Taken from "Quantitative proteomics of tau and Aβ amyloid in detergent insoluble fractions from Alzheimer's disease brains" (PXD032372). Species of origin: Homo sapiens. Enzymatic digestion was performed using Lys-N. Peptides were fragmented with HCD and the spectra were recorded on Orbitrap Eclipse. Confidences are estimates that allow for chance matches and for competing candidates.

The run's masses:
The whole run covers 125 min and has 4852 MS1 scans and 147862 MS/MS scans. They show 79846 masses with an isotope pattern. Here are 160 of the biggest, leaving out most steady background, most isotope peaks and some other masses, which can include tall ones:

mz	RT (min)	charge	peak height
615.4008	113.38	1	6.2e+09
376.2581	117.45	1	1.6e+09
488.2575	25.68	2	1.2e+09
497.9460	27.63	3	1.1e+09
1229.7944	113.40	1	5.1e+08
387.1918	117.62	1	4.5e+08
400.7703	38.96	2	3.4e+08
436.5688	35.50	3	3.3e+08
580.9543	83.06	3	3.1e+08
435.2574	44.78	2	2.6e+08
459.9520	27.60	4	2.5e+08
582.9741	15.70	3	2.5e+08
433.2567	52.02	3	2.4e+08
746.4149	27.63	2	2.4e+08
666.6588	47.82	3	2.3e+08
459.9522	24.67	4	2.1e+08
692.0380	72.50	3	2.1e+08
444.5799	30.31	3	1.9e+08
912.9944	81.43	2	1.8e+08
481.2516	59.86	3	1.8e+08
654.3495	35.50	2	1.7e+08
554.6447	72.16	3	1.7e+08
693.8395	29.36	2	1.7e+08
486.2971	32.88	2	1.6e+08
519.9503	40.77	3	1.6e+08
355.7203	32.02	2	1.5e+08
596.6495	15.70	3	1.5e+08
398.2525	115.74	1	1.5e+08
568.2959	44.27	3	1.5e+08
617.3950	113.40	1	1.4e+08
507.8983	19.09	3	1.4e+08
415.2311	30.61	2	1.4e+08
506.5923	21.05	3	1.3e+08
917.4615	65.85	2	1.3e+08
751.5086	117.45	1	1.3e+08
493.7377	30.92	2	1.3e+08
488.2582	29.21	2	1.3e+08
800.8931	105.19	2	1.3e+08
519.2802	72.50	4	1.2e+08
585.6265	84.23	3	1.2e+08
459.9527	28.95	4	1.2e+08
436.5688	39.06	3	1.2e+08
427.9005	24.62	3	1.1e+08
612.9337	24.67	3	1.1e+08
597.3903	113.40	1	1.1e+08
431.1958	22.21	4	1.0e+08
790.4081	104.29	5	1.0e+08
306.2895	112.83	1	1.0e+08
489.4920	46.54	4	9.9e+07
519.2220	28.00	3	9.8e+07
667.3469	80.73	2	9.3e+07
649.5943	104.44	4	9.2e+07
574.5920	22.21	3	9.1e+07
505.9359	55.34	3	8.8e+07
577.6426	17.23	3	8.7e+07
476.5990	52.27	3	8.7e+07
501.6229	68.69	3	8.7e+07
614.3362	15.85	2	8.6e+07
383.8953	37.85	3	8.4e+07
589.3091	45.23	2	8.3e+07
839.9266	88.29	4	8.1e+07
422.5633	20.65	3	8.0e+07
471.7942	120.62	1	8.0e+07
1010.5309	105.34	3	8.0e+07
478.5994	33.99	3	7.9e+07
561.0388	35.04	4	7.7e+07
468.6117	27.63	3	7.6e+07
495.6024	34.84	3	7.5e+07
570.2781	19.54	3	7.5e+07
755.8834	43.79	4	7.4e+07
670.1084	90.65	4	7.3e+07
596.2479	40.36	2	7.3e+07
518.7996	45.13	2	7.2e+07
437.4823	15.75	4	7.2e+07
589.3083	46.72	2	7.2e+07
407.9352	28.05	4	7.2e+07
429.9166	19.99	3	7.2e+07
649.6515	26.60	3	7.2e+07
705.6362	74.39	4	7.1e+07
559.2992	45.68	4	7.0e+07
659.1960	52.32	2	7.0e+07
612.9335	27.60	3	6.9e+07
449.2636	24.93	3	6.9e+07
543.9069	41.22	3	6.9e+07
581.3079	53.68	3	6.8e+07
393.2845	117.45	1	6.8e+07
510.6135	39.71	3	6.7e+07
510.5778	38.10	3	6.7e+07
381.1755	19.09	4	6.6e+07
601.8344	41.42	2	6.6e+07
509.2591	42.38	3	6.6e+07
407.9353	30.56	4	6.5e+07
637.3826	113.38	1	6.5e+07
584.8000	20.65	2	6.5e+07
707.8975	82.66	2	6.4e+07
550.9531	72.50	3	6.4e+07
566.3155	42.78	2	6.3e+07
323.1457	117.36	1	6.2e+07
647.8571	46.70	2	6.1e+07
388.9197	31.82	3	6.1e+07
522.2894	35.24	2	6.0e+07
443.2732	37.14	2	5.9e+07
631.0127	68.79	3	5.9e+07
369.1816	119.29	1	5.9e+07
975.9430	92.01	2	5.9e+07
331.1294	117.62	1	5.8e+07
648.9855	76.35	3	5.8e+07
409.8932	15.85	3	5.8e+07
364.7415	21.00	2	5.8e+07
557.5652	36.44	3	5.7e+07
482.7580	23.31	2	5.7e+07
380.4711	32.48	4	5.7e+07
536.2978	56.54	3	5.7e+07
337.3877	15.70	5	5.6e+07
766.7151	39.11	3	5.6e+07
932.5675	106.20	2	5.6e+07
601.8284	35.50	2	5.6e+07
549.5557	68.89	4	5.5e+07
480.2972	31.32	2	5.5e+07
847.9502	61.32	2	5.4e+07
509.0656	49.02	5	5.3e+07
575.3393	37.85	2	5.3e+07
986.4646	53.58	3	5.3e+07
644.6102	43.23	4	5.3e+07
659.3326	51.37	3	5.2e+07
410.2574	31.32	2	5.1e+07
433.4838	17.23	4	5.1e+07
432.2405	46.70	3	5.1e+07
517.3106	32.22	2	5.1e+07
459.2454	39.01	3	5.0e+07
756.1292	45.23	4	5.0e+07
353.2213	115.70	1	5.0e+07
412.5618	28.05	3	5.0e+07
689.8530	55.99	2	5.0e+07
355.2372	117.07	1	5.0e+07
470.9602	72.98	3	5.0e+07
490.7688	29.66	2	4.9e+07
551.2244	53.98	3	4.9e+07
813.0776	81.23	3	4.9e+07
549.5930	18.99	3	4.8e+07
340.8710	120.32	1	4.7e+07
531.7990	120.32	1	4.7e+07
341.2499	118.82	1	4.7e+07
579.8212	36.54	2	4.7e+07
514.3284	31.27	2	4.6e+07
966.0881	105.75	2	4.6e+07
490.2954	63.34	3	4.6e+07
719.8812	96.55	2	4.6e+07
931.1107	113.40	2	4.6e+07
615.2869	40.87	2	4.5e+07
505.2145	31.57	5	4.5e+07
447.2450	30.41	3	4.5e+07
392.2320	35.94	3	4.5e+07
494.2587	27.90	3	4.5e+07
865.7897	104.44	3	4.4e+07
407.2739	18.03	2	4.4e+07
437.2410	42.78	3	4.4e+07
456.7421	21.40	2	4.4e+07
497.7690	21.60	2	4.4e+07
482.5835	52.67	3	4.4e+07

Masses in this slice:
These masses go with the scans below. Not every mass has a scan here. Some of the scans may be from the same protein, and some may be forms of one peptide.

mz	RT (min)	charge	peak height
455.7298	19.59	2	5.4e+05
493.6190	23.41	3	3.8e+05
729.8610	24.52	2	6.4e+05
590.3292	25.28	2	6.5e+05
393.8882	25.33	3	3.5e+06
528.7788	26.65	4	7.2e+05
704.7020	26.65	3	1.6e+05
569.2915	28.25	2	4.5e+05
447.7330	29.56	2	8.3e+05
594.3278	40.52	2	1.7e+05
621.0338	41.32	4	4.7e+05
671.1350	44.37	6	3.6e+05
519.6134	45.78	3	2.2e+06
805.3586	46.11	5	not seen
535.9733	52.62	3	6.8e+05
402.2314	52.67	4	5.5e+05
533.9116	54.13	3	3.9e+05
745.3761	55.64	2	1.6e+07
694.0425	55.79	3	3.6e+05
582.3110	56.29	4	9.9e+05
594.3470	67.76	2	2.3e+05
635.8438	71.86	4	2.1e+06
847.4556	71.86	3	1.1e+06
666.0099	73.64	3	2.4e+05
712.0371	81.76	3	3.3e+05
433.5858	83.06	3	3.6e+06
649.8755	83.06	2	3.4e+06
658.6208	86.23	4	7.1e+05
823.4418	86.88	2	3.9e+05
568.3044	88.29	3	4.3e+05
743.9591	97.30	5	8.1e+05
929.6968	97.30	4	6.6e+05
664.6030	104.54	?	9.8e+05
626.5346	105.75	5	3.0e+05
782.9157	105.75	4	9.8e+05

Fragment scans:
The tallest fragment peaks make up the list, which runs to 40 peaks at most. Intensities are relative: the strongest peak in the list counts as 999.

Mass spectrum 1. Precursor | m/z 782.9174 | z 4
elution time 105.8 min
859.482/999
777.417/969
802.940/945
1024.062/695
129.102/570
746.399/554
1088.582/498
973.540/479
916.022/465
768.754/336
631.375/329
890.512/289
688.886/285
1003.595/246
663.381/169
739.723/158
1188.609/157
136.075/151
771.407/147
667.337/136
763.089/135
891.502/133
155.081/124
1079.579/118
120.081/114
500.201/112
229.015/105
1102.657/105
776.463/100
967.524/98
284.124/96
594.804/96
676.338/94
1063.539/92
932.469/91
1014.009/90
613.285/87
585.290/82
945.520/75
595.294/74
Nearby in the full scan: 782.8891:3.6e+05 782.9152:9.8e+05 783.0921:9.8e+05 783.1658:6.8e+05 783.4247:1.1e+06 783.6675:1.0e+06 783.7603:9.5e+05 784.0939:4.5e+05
Top candidate: KTEISFRPNDPKSYEAYVLNIVRFLE, 90%
From: Sodium/potassium-transporting ATPase subunit beta-1 (ATP1B1, P05026)
Marked peaks:
120.081: immonium F
136.075: immonium Y
594.804: b10++
663.381: y5
676.338: b17+++
776.463: y6
890.512: y7
932.469: b16++
1003.595: y8
1014.009: b17++
1063.539: b18++
1102.657: y9
1188.609: b10

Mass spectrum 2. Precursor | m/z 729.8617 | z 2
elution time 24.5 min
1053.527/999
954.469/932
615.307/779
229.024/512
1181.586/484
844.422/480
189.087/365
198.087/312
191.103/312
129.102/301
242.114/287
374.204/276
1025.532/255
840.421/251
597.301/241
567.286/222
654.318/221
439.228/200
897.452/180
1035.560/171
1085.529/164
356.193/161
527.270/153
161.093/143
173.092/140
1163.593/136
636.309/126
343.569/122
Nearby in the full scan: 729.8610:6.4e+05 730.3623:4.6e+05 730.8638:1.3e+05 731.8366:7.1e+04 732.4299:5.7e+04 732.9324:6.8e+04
Top candidate: KTGSPGSPGAGGVQSTA, 99%
From: Cytoplasmic dynein 1 light intermediate chain 2 (DYNC1LI2, O43237)
Marked peaks:
161.093: internal ST-CO
173.092: y2-H2O
189.087: internal ST
191.103: y2
242.114: internal GSP
356.193: b4-H2O
374.204: b4
439.228: internal PGAGGV
527.270: b13++
597.301: b7-H2O
615.307: b7
840.421: b10
844.422: y10
897.452: b11
954.469: b12
1025.532: a13
1053.527: b13
1085.529: y13
1163.593: b14-H2O
1181.586: b14

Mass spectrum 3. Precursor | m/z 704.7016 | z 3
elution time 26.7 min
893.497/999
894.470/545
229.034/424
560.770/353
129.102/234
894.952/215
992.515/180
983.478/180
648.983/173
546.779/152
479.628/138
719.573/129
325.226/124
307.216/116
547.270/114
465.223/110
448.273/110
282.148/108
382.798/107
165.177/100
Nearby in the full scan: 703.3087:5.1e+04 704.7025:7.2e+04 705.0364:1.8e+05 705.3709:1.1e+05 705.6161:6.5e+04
Top candidate: KPVPSSSGGDAHVPHGSQVIR, 90%
From: Presequence protease, mitochondrial (PITRM1, Q5JRX3)
Marked peaks:
307.216: b3-H2O
325.226: b3
560.770: b12++
893.497: y8
983.478: b11
992.515: y20++

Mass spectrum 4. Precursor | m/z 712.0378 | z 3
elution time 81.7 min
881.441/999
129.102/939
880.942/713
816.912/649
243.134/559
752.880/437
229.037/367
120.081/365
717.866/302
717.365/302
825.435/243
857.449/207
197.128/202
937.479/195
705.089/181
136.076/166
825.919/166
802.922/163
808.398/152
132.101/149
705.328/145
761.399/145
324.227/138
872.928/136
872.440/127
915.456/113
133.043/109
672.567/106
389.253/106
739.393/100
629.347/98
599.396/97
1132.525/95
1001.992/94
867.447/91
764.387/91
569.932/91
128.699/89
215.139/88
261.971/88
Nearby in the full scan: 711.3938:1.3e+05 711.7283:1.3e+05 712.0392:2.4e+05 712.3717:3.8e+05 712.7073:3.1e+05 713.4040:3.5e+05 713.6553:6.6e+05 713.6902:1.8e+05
Top candidate: KLGC(cam)GLLDYREQAQQIEL, 90%
From: Presequence protease, mitochondrial (PITRM1, Q5JRX3)
Marked peaks:
132.101: y1
133.043: immonium C(cam)
136.076: immonium Y
243.134: y2-H2O
629.347: b6
717.365: b12++
717.866: b12++ isotope
752.880: b13++
808.398: b14-NH3++
816.912: b14++
857.449: b8
872.440: b15-NH3++
880.942: b15++
881.441: b15++ isotope
937.479: b16++
1001.992: b17++

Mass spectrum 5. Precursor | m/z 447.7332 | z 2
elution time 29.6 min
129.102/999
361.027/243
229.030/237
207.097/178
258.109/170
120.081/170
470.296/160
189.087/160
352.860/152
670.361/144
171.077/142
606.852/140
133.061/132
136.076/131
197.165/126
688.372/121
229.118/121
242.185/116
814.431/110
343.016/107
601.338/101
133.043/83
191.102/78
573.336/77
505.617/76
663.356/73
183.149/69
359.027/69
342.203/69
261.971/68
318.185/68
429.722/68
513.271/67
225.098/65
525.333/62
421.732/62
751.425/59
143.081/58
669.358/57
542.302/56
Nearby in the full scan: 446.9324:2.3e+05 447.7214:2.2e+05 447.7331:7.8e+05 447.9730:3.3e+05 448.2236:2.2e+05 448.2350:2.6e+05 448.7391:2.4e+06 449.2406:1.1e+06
Top candidate: KIVEMSTS, 99%
From: Eukaryotic translation initiation factor 5A-1 (EIF5A, P63241) (or a close relative)
Marked peaks:
189.087: y2-H2O
207.097: y2
242.185: b2
470.296: b4
601.338: b5
670.361: b6-H2O
688.372: b6

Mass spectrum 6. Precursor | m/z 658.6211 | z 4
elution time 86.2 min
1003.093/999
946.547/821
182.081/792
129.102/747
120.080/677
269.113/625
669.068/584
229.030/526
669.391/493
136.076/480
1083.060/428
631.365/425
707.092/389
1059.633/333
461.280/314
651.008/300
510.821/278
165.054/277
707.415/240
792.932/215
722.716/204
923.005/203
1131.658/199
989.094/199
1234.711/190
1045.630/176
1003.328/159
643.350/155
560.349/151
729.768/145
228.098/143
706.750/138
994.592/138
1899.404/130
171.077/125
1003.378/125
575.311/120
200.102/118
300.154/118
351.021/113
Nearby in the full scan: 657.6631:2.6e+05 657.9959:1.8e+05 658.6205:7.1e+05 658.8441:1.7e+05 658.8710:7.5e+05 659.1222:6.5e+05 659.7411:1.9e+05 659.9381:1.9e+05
Top candidate: KPNIRNVVVVDGVRTPFLLSGTSY, 90%
From: Trifunctional enzyme subunit beta, mitochondrial (HADHB, P55084)
Marked peaks:
120.080: immonium F
136.076: immonium Y
182.081: y1
269.113: y2
461.280: b8++
510.821: b9++
560.349: b10++
631.365: b17+++
669.068: b18+++
706.750: b19+++
946.547: b17++
994.592: b18-NH3++
1003.093: b18++
1059.633: b19++
1131.658: b21++
1234.711: b11

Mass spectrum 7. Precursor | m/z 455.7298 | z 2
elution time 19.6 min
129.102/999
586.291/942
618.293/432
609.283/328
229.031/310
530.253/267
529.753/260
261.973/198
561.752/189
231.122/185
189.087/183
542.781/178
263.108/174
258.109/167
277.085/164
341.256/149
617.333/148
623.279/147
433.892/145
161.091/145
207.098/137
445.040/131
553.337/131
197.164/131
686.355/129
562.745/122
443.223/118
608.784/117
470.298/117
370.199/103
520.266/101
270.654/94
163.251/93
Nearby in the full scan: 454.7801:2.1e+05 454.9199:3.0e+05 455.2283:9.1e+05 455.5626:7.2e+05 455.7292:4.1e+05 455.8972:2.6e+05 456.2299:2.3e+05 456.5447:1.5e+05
Against scan 5, the neutral mass is about 15.99 Da heavier. The peaks in common include that scan's b4 and y2. Shifted by that mass: scan 5's b5 to 617.333.
Top candidate: KIVEM(ox)STS, 90%
From: Eukaryotic translation initiation factor 5A-1 (EIF5A, P63241) (or a close relative)
Marked peaks:
189.087: y2-H2O
207.098: y2
341.256: b3
470.298: b4
553.337: b5-CH4SO
617.333: b5
686.355: b6-H2O

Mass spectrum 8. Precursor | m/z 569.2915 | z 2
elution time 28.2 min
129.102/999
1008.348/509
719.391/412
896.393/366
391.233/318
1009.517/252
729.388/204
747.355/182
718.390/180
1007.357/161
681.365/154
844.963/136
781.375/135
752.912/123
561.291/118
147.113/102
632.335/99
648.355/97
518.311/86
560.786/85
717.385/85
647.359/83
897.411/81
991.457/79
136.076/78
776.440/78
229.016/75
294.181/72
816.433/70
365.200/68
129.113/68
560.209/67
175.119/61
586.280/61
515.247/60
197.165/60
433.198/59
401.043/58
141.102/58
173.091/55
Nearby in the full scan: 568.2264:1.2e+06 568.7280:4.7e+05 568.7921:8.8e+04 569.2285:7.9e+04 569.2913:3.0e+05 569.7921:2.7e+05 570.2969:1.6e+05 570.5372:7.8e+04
Top candidate: KLDSSSEPFK, 99%
From: TSC22 domain family protein 1 (TSC22D1, Q15714)
Marked peaks:
129.102: y1-H2O
147.113: y1
294.181: y2
391.233: y3
560.786: precursor-NH3++
561.291: precursor-NH3++ isotope
747.355: b7
781.375: y7
896.393: y8
991.457: b9

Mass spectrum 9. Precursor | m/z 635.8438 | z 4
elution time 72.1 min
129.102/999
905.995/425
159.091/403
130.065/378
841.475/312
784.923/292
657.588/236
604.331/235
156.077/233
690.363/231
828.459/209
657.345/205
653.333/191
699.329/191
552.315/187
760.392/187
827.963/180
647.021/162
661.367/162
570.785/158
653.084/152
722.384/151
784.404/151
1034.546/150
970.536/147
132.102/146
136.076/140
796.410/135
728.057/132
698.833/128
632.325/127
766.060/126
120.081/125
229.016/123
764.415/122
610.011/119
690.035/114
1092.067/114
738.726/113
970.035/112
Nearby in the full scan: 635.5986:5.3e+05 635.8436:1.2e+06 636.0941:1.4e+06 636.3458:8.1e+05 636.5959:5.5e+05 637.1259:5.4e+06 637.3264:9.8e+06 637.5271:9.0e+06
Top candidate: KEQIKELIEKNSQLEQENNLL, 90%
From: TSC22 domain family protein 1 (TSC22D1, Q15714)
Marked peaks:
132.102: y1
604.331: b15+++
647.021: b16+++
690.035: b17+++
690.363: b17+++ isotope
728.057: b18+++
766.060: b19+++
784.923: b13++
841.475: b14++
905.995: b15++
970.035: b16++
970.536: b16++ isotope
1034.546: b17++

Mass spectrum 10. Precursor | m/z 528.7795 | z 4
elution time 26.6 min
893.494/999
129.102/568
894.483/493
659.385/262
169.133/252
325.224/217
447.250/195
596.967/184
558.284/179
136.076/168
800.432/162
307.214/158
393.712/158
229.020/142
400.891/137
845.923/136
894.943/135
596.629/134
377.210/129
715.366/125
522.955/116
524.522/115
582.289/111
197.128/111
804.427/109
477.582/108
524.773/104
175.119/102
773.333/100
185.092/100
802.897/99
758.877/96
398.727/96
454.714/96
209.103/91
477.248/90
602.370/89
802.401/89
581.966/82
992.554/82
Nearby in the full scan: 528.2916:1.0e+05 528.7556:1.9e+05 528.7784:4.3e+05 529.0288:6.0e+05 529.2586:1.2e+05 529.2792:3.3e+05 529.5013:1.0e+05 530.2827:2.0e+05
Top candidate: KPVPSSSGGDAHVPHGSQVIR, 99%
From: Presequence protease, mitochondrial (PITRM1, Q5JRX3)
Marked peaks:
169.133: internal PV-CO
175.119: y1
185.092: internal PS
197.128: internal PV
209.103: internal AH
307.214: b3-H2O
325.224: b3
377.210: y10+++
398.727: y7++
400.891: y11+++
447.250: y8++
477.248: y14+++
477.582: y14+++ isotope
524.522: precursor-NH3++++
524.773: precursor-NH3++++ isotope
596.629: y18+++
596.967: y18+++ isotope
602.370: y5
659.385: y6
715.366: y14++
758.877: y15++
802.401: y16++
802.897: y16++ isotope
845.923: y17++
893.494: y8
992.554: y9

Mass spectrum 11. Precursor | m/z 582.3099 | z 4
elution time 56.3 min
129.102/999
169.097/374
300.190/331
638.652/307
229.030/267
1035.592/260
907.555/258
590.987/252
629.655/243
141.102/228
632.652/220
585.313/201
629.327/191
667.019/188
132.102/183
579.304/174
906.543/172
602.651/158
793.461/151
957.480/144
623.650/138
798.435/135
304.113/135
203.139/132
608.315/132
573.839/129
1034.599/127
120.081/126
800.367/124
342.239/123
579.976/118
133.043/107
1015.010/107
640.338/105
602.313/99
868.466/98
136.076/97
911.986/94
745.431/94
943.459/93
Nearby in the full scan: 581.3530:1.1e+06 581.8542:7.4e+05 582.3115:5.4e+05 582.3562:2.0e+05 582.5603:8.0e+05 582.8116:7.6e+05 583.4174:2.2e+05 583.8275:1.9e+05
Top candidate: KGLELRSQQSKPQDASC(cam)LPAL, 90%
From: Presequence protease, mitochondrial (PITRM1, Q5JRX3)
Marked peaks:
132.102: y1
133.043: immonium C(cam)
141.102: b3-H2O++
169.097: b2-NH3
203.139: y2
300.190: y3
585.313: b16+++
638.652: b17+++
798.435: b14++
868.466: b16-H2O++
957.480: b17++

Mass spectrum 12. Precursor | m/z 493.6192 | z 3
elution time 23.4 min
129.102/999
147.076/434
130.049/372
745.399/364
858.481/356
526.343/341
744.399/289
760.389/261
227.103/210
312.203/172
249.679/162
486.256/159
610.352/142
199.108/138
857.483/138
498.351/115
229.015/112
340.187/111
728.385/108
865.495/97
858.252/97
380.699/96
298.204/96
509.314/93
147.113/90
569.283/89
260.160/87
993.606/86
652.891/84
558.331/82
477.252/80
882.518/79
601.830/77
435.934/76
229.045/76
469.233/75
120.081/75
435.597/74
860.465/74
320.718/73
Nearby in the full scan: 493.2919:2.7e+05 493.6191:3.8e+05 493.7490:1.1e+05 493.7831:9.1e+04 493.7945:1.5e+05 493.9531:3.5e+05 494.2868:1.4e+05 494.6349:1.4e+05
Top candidate: KRGLAPQNKPELQ, 99%
From: Protein FAM107B (FAM107B, Q9H098)
Marked peaks:
130.049: y1-NH3
147.076: y1
260.160: y2
312.203: b6++
340.187: internal PEL
469.233: y4-NH3
477.252: y8++
486.256: y4
498.351: a5
509.314: b5-NH3
526.343: b5
601.830: b11-NH3++
610.352: b11++
728.385: y6
865.495: b8
993.606: b9

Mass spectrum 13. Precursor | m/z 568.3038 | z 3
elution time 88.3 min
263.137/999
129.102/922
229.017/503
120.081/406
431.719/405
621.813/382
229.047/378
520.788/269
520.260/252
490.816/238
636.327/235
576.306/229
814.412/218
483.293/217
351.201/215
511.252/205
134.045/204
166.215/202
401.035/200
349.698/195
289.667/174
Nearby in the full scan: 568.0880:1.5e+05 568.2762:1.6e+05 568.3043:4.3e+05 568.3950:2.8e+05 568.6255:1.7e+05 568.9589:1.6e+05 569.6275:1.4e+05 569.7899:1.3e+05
Top candidate: KKAQD(cam)EGLLSDVVPF, 10% or KK(cam)AQDEGLLSDVVPF, 10% or KKAQDE(cam)GLLSDVVPF, 10% or other, 70%
Localization is not certain.
From: Trifunctional enzyme subunit beta, mitochondrial (HADHB, P55084), if the peptide is right
Marked peaks, assuming the first:
120.081: immonium F
129.102: b2++
263.137: y2
520.788: b9++
576.306: y5
621.813: b11++
814.412: b7

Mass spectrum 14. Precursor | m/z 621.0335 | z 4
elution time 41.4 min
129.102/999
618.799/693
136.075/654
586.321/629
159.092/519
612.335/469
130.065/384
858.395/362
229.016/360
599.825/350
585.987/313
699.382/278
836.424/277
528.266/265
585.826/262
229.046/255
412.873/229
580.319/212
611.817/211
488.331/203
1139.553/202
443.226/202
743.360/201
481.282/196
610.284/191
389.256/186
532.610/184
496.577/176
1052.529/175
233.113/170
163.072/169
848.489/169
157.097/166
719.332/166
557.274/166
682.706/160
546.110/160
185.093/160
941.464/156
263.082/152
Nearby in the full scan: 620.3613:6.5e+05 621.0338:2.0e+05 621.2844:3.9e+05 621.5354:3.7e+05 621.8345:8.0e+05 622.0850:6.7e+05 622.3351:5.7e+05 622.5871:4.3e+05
Top candidate: KTTPEADDWSNPSSEPRDASKY, 90%
From: [Pyruvate dehydrogenase (acetyl-transferring)] kinase isozyme 3, mitochondrial (PDK3, Q15120)
Marked peaks:
136.075: immonium Y
157.097: b3-H2O++
159.092: immonium W
412.873: y11+++
610.284: y11-NH3++
618.799: y11++
719.332: y13++
743.360: b7
836.424: y7
858.395: b8
1139.553: y10

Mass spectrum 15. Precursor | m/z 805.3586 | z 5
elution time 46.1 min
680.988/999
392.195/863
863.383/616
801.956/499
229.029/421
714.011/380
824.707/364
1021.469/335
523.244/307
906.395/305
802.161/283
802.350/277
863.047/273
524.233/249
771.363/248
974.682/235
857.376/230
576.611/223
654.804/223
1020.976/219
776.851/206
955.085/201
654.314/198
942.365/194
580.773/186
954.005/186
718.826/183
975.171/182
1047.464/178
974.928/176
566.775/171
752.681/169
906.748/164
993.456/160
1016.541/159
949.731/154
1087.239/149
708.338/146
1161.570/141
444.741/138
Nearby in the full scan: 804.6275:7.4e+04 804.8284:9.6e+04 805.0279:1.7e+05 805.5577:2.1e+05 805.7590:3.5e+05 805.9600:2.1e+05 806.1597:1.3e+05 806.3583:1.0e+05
Top candidate: KDSAQRDDMIFEDC(cam)GDVPSEPKERGDFN(deam)HERGER, 85% or other, 15%
From: Sodium/potassium-transporting ATPase subunit beta-1 (ATP1B1, P05026)
Marked peaks:
392.195: y6++
523.244: y8++
524.233: b9++
576.611: y14+++
580.773: b10++
654.314: b11++
680.988: y17+++
714.011: y18+++
718.826: b12++
771.363: y20+++
801.956: precursor-NH3^5
802.161: precursor-NH3^5 isotope
824.707: y21+++
863.047: y22+++
863.383: y22+++ isotope
942.365: b16++
955.085: b25+++
1020.976: y17++
1021.469: y17++ isotope
1047.464: b9

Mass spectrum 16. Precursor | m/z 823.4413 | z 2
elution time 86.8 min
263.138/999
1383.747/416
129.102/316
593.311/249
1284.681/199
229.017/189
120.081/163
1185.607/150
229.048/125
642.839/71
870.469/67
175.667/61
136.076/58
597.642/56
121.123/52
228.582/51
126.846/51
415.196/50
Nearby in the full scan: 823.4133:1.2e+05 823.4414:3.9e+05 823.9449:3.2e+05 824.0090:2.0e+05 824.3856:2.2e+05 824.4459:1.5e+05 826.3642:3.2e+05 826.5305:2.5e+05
Top candidate: KKAQDEGLLSDVVPF, 90%
From: Trifunctional enzyme subunit beta, mitochondrial (HADHB, P55084)
Marked peaks:
120.081: immonium F
263.138: y2
593.311: b11++
642.839: b12++
870.469: b8
1185.607: b11
1284.681: b12
1383.747: b13

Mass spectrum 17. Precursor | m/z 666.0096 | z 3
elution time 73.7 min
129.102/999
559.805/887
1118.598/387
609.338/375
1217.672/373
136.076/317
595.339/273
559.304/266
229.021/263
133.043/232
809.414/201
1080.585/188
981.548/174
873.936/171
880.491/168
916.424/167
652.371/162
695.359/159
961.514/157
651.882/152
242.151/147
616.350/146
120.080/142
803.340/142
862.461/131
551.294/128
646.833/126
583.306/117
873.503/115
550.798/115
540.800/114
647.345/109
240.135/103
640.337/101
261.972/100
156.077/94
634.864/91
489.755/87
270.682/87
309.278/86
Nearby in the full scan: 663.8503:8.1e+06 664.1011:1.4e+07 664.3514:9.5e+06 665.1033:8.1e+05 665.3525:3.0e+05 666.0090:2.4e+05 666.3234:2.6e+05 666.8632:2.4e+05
Top candidate: KQQC(cam)EELVTGTVRTFSL, 90%
From: Sorting nexin-4 (SNX4, O95219)
Marked peaks:
120.080: b2-H2O++
133.043: immonium C(cam)
240.135: b2-NH3
540.800: y10++
803.340: b6
862.461: y8-H2O
880.491: y8
916.424: b7
981.548: y9
1080.585: y10

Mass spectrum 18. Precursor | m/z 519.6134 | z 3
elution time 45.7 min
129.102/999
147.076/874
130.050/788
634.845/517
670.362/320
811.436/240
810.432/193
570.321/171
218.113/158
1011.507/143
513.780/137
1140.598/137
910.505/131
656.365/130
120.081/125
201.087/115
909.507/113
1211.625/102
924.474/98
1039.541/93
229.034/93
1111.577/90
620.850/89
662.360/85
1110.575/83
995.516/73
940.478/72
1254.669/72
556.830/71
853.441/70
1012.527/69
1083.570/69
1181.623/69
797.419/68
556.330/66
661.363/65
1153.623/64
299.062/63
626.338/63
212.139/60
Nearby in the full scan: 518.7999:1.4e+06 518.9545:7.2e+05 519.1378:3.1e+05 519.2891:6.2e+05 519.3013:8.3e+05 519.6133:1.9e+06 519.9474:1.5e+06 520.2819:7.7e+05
Top candidate: KTVSPDRLELEAAQ, 90%
From: Importin subunit beta-1 (KPNB1, Q14974)
Marked peaks:
130.050: y1-NH3
147.076: y1
201.087: y2-NH3
212.139: b2-H2O
218.113: y2
513.780: b9++
570.321: b10++
634.845: b11++
661.363: b12-H2O++
670.362: b12++

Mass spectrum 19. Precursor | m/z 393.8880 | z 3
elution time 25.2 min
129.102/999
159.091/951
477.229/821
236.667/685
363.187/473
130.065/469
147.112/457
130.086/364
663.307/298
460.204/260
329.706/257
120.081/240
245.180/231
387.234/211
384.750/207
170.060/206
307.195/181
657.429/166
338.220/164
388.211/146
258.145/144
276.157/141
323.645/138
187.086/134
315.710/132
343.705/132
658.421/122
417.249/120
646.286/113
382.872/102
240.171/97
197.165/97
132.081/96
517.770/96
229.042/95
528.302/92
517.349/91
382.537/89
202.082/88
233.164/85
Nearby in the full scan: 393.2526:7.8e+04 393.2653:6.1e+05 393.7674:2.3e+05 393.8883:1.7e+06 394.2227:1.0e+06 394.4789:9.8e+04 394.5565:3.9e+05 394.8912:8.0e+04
Top candidate: KKFIWNSEK, 99%
From: Sodium/potassium-transporting ATPase subunit beta-1 (ATP1B1, P05026)
Marked peaks:
120.081: immonium F
129.102: b2++
130.086: y1-NH3
147.112: y1
159.091: immonium W
202.082: internal NS
240.171: b2-NH3
258.145: y2-H2O
276.157: y2
323.645: y5-NH3++
343.705: b5-NH3++
363.187: y3
387.234: b3-NH3
388.211: precursor-NH3+++
460.204: y4-NH3
477.229: y4
517.349: b4
517.770: y8-NH3++
646.286: y5-NH3
663.307: y5

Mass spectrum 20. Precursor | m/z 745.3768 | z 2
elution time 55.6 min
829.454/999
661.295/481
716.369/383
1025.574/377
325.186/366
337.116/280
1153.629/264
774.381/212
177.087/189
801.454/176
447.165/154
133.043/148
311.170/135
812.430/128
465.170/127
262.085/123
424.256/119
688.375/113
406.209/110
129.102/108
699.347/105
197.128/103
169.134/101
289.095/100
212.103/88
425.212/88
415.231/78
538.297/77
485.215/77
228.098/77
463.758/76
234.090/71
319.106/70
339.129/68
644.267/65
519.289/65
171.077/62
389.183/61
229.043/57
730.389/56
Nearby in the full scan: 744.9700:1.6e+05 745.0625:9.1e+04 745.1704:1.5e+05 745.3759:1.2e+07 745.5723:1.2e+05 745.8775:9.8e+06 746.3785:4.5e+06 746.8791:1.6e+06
Top candidate: KYNPNVLPVQC(cam)TG, 99%
From: Sodium/potassium-transporting ATPase subunit beta-1 (ATP1B1, P05026)
Marked peaks:
133.043: immonium C(cam)
169.134: internal PV-CO
177.087: y2
197.128: internal PV
212.103: internal NP
234.090: internal C(cam)T-CO
262.085: internal C(cam)T
289.095: internal QC(cam)
311.170: internal PNV
319.106: y3-H2O
325.186: internal PVQ
337.116: y3
389.183: b3-NH3
406.209: b3
415.231: b7++
424.256: internal PNVL
425.212: internal NPNV
447.165: y4-H2O
463.758: b8++
465.170: y4
485.215: internal PVQC(cam)
644.267: y6-NH3
661.295: y6
688.375: a6
699.347: b6-NH3
716.369: b6
774.381: y7
801.454: a7
812.430: b7-NH3
829.454: b7
1025.574: b9
1153.629: b10

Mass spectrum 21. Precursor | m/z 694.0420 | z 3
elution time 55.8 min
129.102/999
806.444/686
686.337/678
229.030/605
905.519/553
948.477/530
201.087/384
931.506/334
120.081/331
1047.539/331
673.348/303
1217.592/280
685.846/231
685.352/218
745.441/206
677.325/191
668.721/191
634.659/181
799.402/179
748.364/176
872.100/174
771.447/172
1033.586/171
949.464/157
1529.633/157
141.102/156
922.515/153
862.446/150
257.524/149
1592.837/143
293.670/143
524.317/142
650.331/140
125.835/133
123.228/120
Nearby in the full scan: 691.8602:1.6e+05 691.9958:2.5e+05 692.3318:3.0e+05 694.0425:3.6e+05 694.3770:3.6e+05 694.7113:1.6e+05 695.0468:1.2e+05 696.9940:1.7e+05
Top candidate: KGQPLGPAGVQVSLRNTGTEA, 90%
From: BOS complex subunit NOMO1 (NOMO1, Q15155) (or a close relative)
Marked peaks:
201.087: y2-H2O
524.317: b5
748.364: y7
806.444: b9
905.519: b10
922.515: b19-H2O++
931.506: b19++
948.477: y9
1033.586: b11
1047.539: y10

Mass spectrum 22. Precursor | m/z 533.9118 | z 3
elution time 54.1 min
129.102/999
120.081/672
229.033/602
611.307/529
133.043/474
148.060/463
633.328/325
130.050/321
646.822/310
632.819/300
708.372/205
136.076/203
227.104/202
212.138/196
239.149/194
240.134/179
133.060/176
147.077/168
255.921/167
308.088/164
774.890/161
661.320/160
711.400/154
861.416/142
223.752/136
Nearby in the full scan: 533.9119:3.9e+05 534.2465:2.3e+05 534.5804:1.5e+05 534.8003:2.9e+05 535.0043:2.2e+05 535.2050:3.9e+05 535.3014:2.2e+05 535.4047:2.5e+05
Top candidate: KQFLDFGRDNAC(cam)E, 90%
From: [Pyruvate dehydrogenase (acetyl-transferring)] kinase isozyme 3, mitochondrial (PDK3, Q15120)
Marked peaks:
120.081: b2-H2O++
130.050: y1-H2O
133.043: immonium C(cam)
148.060: y1
239.149: b2-H2O
240.134: b2-NH3
308.088: y2
611.307: b10++
646.822: b11++

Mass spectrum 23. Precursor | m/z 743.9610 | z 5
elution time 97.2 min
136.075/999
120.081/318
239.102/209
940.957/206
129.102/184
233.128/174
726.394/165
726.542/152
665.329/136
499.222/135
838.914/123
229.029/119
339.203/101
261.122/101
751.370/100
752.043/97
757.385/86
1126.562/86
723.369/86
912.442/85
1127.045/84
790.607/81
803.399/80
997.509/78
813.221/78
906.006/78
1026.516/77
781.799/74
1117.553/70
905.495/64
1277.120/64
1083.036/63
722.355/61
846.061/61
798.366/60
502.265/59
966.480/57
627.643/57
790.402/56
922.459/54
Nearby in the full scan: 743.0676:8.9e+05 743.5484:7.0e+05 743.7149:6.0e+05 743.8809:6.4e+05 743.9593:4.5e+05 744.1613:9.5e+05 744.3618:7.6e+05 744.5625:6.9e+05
Top candidate: KRDEDKDKVGNVEYFGLGNSPGFPLQYYPYYG, 90%
From: Sodium/potassium-transporting ATPase subunit beta-1 (ATP1B1, P05026)
Marked peaks:
120.081: immonium F
136.075: immonium Y
233.128: internal YP-CO
239.102: y2
261.122: internal YP
339.203: internal PLQ
499.222: y4
502.265: internal PLQY
627.643: b16+++
665.329: b17+++
722.355: b19+++
751.370: b20+++
757.385: b13++
838.914: b14++
912.442: b15++
940.957: b16++
997.509: b17++
1083.036: b19++
1117.553: b20-H2O++
1126.562: b20++
1277.120: b23++

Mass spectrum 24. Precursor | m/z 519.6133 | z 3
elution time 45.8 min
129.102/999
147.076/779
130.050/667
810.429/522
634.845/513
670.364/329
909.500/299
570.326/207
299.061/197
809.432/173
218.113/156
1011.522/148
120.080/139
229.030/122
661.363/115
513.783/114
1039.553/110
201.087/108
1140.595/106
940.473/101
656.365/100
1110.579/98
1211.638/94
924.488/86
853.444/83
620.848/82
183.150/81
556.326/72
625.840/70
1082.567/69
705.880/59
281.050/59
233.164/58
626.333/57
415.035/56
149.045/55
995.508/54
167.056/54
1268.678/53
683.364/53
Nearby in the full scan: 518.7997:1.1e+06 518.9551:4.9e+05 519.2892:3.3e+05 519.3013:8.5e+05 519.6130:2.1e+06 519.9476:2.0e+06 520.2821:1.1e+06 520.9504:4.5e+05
Same precursor as scan 18 and at about the same time. The peaks in common include that scan's b9++, b10++, b11++, b12++, y1 and y2.
Top candidate: KTVSPDRLELEAAQ, 90%
From: Importin subunit beta-1 (KPNB1, Q14974)
Marked peaks:
130.050: y1-NH3
147.076: y1
201.087: y2-NH3
218.113: y2
513.783: b9++
570.326: b10++
625.840: b11-H2O++
626.333: b11-NH3++
634.845: b11++
661.363: b12-H2O++
670.364: b12++
705.880: b13++
1268.678: b11

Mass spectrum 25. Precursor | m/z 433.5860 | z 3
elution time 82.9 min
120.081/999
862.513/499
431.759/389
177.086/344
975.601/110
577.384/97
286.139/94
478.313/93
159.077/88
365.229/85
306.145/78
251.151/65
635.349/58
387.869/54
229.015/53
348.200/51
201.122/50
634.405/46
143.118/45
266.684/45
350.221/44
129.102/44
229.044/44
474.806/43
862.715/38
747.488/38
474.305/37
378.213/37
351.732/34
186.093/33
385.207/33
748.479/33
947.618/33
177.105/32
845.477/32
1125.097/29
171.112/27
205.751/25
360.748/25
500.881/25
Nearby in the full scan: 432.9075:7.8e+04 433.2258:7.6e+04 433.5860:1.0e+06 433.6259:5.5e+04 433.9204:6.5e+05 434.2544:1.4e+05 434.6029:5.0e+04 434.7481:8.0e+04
Top candidate: KVHLVGIDIFTG, 99%
From: Eukaryotic translation initiation factor 5A-1 (EIF5A, P63241) (or a close relative)
Marked peaks:
120.081: immonium F
143.118: internal GI-CO
159.077: y2-H2O
171.112: internal GI
177.086: y2
251.151: internal HL
286.139: internal GID
306.145: y3-H2O
348.200: b3-NH3
365.229: b3
385.207: internal VGID
431.759: b8++
478.313: b4
577.384: b5
634.405: b6
747.488: b7
845.477: b8-NH3
862.513: b8
975.601: b9

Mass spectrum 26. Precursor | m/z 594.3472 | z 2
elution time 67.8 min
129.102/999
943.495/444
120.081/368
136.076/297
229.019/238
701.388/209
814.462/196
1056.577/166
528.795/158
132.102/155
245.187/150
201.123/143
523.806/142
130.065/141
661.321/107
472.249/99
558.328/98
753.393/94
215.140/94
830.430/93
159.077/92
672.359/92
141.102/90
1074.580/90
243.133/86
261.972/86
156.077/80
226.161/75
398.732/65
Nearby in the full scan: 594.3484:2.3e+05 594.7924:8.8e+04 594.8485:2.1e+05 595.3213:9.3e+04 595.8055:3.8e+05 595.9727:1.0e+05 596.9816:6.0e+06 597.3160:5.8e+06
Top candidate: KKSDLEIELL, 90%
From: Protein FAM107B (FAM107B, Q9H098)
Marked peaks:
132.102: y1
245.187: y2
398.732: b7-H2O++
472.249: b8++
528.795: b9++
701.388: b6
814.462: b7
943.495: b8
1056.577: b9

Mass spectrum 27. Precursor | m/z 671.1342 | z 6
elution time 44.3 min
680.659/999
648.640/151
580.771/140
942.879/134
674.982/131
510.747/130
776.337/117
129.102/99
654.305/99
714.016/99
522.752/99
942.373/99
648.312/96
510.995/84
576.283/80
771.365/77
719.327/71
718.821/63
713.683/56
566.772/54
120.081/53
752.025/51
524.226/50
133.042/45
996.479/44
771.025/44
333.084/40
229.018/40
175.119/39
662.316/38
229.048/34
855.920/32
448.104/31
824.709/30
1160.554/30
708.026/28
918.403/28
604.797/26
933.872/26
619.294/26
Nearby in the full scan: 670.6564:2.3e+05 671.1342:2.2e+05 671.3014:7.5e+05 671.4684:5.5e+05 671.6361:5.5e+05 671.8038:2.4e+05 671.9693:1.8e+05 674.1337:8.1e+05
Compared with scan 15, the neutral mass is about 1.00 Da lighter. Recurring here: scan 15's b9++, b10++, b11++, b12++ and b16++. Shifted by that mass, divided by the ion's charge: that scan's y8++ to 522.752, y14+++ to 576.283, y17+++ to 680.659, y18+++ to 713.683, y20+++ to 771.025.
Top candidate: KDSAQRDDMIFEDC(cam)GDVPSEPKERGDFNHERGER, 90%
From: Sodium/potassium-transporting ATPase subunit beta-1 (ATP1B1, P05026)
Marked peaks:
120.081: immonium F
133.042: immonium C(cam)
175.119: y1
333.084: internal DC(cam)G
522.752: y8++
524.226: b9++
576.283: y14+++
580.771: b10++
619.294: y15+++
648.312: y16+++
654.305: b11++
680.659: y17+++
713.683: y18+++
714.016: y18+++ isotope
718.821: b12++
719.327: b12++ isotope
752.025: y19+++
771.025: y20+++
771.365: y20+++ isotope
776.337: b13++
933.872: b16-NH3++
942.373: b16++
942.879: b16++ isotope
1160.554: b10

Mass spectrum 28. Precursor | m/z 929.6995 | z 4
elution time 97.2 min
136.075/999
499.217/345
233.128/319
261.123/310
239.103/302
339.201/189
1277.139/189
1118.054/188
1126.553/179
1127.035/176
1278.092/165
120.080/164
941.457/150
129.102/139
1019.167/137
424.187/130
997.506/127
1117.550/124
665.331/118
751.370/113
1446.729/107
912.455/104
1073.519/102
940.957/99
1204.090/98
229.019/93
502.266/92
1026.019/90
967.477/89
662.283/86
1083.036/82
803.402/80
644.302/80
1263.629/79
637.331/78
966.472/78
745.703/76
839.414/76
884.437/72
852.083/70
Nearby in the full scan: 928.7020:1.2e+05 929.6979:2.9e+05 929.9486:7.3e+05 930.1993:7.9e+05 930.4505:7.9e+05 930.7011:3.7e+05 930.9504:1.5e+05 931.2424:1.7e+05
Same neutral mass as scan 23, in a different charge state and at about the same time. Shared peaks include that scan's b17++, b17+++, b19++, b20++, b20+++, b23++, y2 and y4.
Top candidate: KRDEDKDKVGNVEYFGLGNSPGFPLQYYPYYG, 90%
From: Sodium/potassium-transporting ATPase subunit beta-1 (ATP1B1, P05026)
Marked peaks:
120.080: immonium F
136.075: immonium Y
233.128: internal YP-CO
239.103: y2
261.123: internal YP
339.201: internal PLQ
424.187: internal YYP
499.217: y4
502.266: internal PLQY
644.302: b5
662.283: y5
665.331: b17+++
751.370: b20+++
912.455: b15++
940.957: b16++
941.457: b16++ isotope
997.506: b17++
1026.019: b18++
1083.036: b19++
1117.550: b20-H2O++
1118.054: b20-NH3++
1126.553: b20++
1277.139: b23++

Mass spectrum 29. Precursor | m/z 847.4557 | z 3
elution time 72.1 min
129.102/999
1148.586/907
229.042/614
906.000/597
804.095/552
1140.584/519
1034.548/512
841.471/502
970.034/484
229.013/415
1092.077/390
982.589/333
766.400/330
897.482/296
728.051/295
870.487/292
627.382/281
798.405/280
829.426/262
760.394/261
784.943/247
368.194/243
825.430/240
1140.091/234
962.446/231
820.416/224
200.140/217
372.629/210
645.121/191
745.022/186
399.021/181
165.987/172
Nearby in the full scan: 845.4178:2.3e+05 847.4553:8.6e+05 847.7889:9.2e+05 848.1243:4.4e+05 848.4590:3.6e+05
Same neutral mass as scan 9, at another charge and at about the same time. The peaks in common include that scan's b14++, b15++, b16++ and b17++.
Top candidate: KEQIKELIEKNSQLEQENNLL, 90%
From: TSC22 domain family protein 1 (TSC22D1, Q15714)
Marked peaks:
368.194: b3-H2O
627.382: b5
784.943: b13++
841.471: b14++
897.482: b15-NH3++
906.000: b15++
970.034: b16++
982.589: b8
1034.548: b17++
1140.091: b19-NH3++
1140.584: b19-NH3++ isotope
1148.586: b19++

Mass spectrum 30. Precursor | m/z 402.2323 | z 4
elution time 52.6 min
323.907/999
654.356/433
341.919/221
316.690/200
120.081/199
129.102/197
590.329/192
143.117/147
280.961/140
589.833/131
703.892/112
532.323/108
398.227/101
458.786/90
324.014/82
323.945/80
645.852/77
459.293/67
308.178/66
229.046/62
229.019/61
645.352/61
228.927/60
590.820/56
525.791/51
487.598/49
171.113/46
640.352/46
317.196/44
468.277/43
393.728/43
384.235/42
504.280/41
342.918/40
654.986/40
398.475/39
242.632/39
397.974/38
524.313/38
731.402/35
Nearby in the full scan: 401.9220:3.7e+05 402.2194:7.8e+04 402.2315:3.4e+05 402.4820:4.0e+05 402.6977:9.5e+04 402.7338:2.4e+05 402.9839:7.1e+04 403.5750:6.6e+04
Top candidate: KAVEDFLRSIGRSK, 90%
From: Presequence protease, mitochondrial (PITRM1, Q5JRX3)
Marked peaks:
120.081: immonium F
129.102: y1-H2O
393.728: y7-NH3++
397.974: precursor-NH3++++
458.786: y8++
532.323: y9++
589.833: y10++
645.352: y11-H2O++
645.852: y11-NH3++
654.356: y11++
703.892: y12++

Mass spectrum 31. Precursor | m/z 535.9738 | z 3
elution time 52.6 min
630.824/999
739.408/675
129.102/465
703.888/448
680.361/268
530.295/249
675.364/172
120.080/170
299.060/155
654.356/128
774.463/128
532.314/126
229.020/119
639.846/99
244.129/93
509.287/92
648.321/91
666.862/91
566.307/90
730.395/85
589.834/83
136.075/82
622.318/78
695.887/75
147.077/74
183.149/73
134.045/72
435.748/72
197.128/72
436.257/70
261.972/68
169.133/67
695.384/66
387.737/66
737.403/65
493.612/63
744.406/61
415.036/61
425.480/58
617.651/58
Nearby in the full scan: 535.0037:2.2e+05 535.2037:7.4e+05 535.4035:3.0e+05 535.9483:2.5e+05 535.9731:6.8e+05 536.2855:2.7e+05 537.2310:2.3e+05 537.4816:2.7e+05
Same neutral mass as scan 30, in a different charge state and at about the same time. Shared peaks include scan 30's y9++, y10++, y11++ and y12++.
Top candidate: KAVEDFLRSIGRSK, 90%
From: Presequence protease, mitochondrial (PITRM1, Q5JRX3)
Marked peaks:
120.080: immonium F
129.102: y1-H2O
530.295: precursor-NH3+++
532.314: y9++
589.834: y10++
654.356: y11++
695.384: y12-NH3++
695.887: y12-NH3++ isotope
703.888: y12++
730.395: b13++
739.408: y13++

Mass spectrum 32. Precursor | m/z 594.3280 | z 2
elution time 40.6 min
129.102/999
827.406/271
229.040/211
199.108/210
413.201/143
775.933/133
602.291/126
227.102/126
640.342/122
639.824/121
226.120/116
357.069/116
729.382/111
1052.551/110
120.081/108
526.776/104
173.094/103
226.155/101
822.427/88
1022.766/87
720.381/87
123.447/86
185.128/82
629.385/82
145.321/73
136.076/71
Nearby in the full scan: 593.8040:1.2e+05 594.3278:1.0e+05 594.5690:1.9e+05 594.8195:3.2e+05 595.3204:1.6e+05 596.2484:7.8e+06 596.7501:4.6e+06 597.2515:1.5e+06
Top candidate: unidentified

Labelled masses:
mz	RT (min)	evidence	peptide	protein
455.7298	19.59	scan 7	KIVEM(ox)STS	EIF5A (or a close relative)
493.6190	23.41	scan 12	KRGLAPQNKPELQ	FAM107B
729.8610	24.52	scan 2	KTGSPGSPGAGGVQSTA	DYNC1LI2
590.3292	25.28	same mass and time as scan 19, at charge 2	KKFIWNSEK	ATP1B1
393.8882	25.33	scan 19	KKFIWNSEK	ATP1B1
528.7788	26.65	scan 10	KPVPSSSGGDAHVPHGSQVIR	PITRM1
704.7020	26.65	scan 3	KPVPSSSGGDAHVPHGSQVIR	PITRM1
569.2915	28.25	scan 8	KLDSSSEPFK	TSC22D1
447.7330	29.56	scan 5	KIVEMSTS	EIF5A (or a close relative)
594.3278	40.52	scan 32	no label	-
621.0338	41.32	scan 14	KTTPEADDWSNPSSEPRDASKY	PDK3
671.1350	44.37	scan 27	KDSAQRDDMIFEDC(cam)GDVPSEPKERGDFNHERGER	ATP1B1
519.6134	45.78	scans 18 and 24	KTVSPDRLELEAAQ	KPNB1
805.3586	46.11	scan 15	KDSAQRDDMIFEDC(cam)GDVPSEPKERGDFN(deam)HERGER	ATP1B1
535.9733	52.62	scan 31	KAVEDFLRSIGRSK	PITRM1
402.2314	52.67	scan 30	KAVEDFLRSIGRSK	PITRM1
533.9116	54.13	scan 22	KQFLDFGRDNAC(cam)E	PDK3
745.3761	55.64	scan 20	KYNPNVLPVQC(cam)TG	ATP1B1
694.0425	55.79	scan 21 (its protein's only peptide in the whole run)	KGQPLGPAGVQVSLRNTGTEA	NOMO1 (or a close relative) (rests on one peptide)
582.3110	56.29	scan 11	KGLELRSQQSKPQDASC(cam)LPAL	PITRM1
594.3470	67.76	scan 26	KKSDLEIELL	FAM107B
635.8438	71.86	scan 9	KEQIKELIEKNSQLEQENNLL	TSC22D1
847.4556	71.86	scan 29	KEQIKELIEKNSQLEQENNLL	TSC22D1
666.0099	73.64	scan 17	KQQC(cam)EELVTGTVRTFSL	SNX4
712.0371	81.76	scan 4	KLGC(cam)GLLDYREQAQQIEL	PITRM1
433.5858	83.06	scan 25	KVHLVGIDIFTG	EIF5A (or a close relative)
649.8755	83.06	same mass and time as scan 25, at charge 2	KVHLVGIDIFTG	EIF5A (or a close relative)
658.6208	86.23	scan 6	KPNIRNVVVVDGVRTPFLLSGTSY	HADHB
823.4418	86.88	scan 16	KKAQDEGLLSDVVPF	HADHB
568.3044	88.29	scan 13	KKAQD(cam)EGLLSDVVPF (only a guess)	HADHB, if the peptide is right
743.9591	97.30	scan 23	KRDEDKDKVGNVEYFGLGNSPGFPLQYYPYYG	ATP1B1
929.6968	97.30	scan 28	KRDEDKDKVGNVEYFGLGNSPGFPLQYYPYYG	ATP1B1
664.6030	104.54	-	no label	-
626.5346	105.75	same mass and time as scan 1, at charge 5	KTEISFRPNDPKSYEAYVLNIVRFLE	ATP1B1
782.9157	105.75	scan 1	KTEISFRPNDPKSYEAYVLNIVRFLE	ATP1B1

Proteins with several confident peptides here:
- Scans 1, 15, 19, 20, 23, 27 and 28: 5 peptides of Sodium/potassium-transporting ATPase subunit beta-1 (ATP1B1, P05026). These scans cover residues 13-21, 85-110, 113-146 and 203-247 of its 303 residues.
- Scans 3, 4, 10, 11, 30 and 31: 4 peptides of Presequence protease, mitochondrial (PITRM1, Q5JRX3). These scans cover residues 540-560, 624-641, 794-807 and 820-840 of its 1037 residues.
- Scans 5, 7 and 25: 2 peptides of Eukaryotic translation initiation factor 5A-1 (EIF5A, P63241). These scans cover residues 39-46 and 55-66 of its 154 residues. Each could also come from a close relative.
- Scans 6 and 16: 2 peptides of Trifunctional enzyme subunit beta, mitochondrial (HADHB, P55084). These scans cover residues 48-71 and 253-267 of its 474 residues. Scan 13 may belong here too.
- Scans 8, 9 and 29: 2 peptides of TSC22 domain family protein 1 (TSC22D1, Q15714). These scans cover residues 411-420 and 1007-1027 of its 1073 residues.
- Scans 12 and 26: 2 peptides of Protein FAM107B (FAM107B, Q9H098). These scans cover residues 42-54 and 76-85 of its 131 residues.
- Scans 14 and 22: 2 peptides of [Pyruvate dehydrogenase (acetyl-transferring)] kinase isozyme 3, mitochondrial (PDK3, Q15120). These scans cover residues 30-42 and 381-402 of its 406 residues.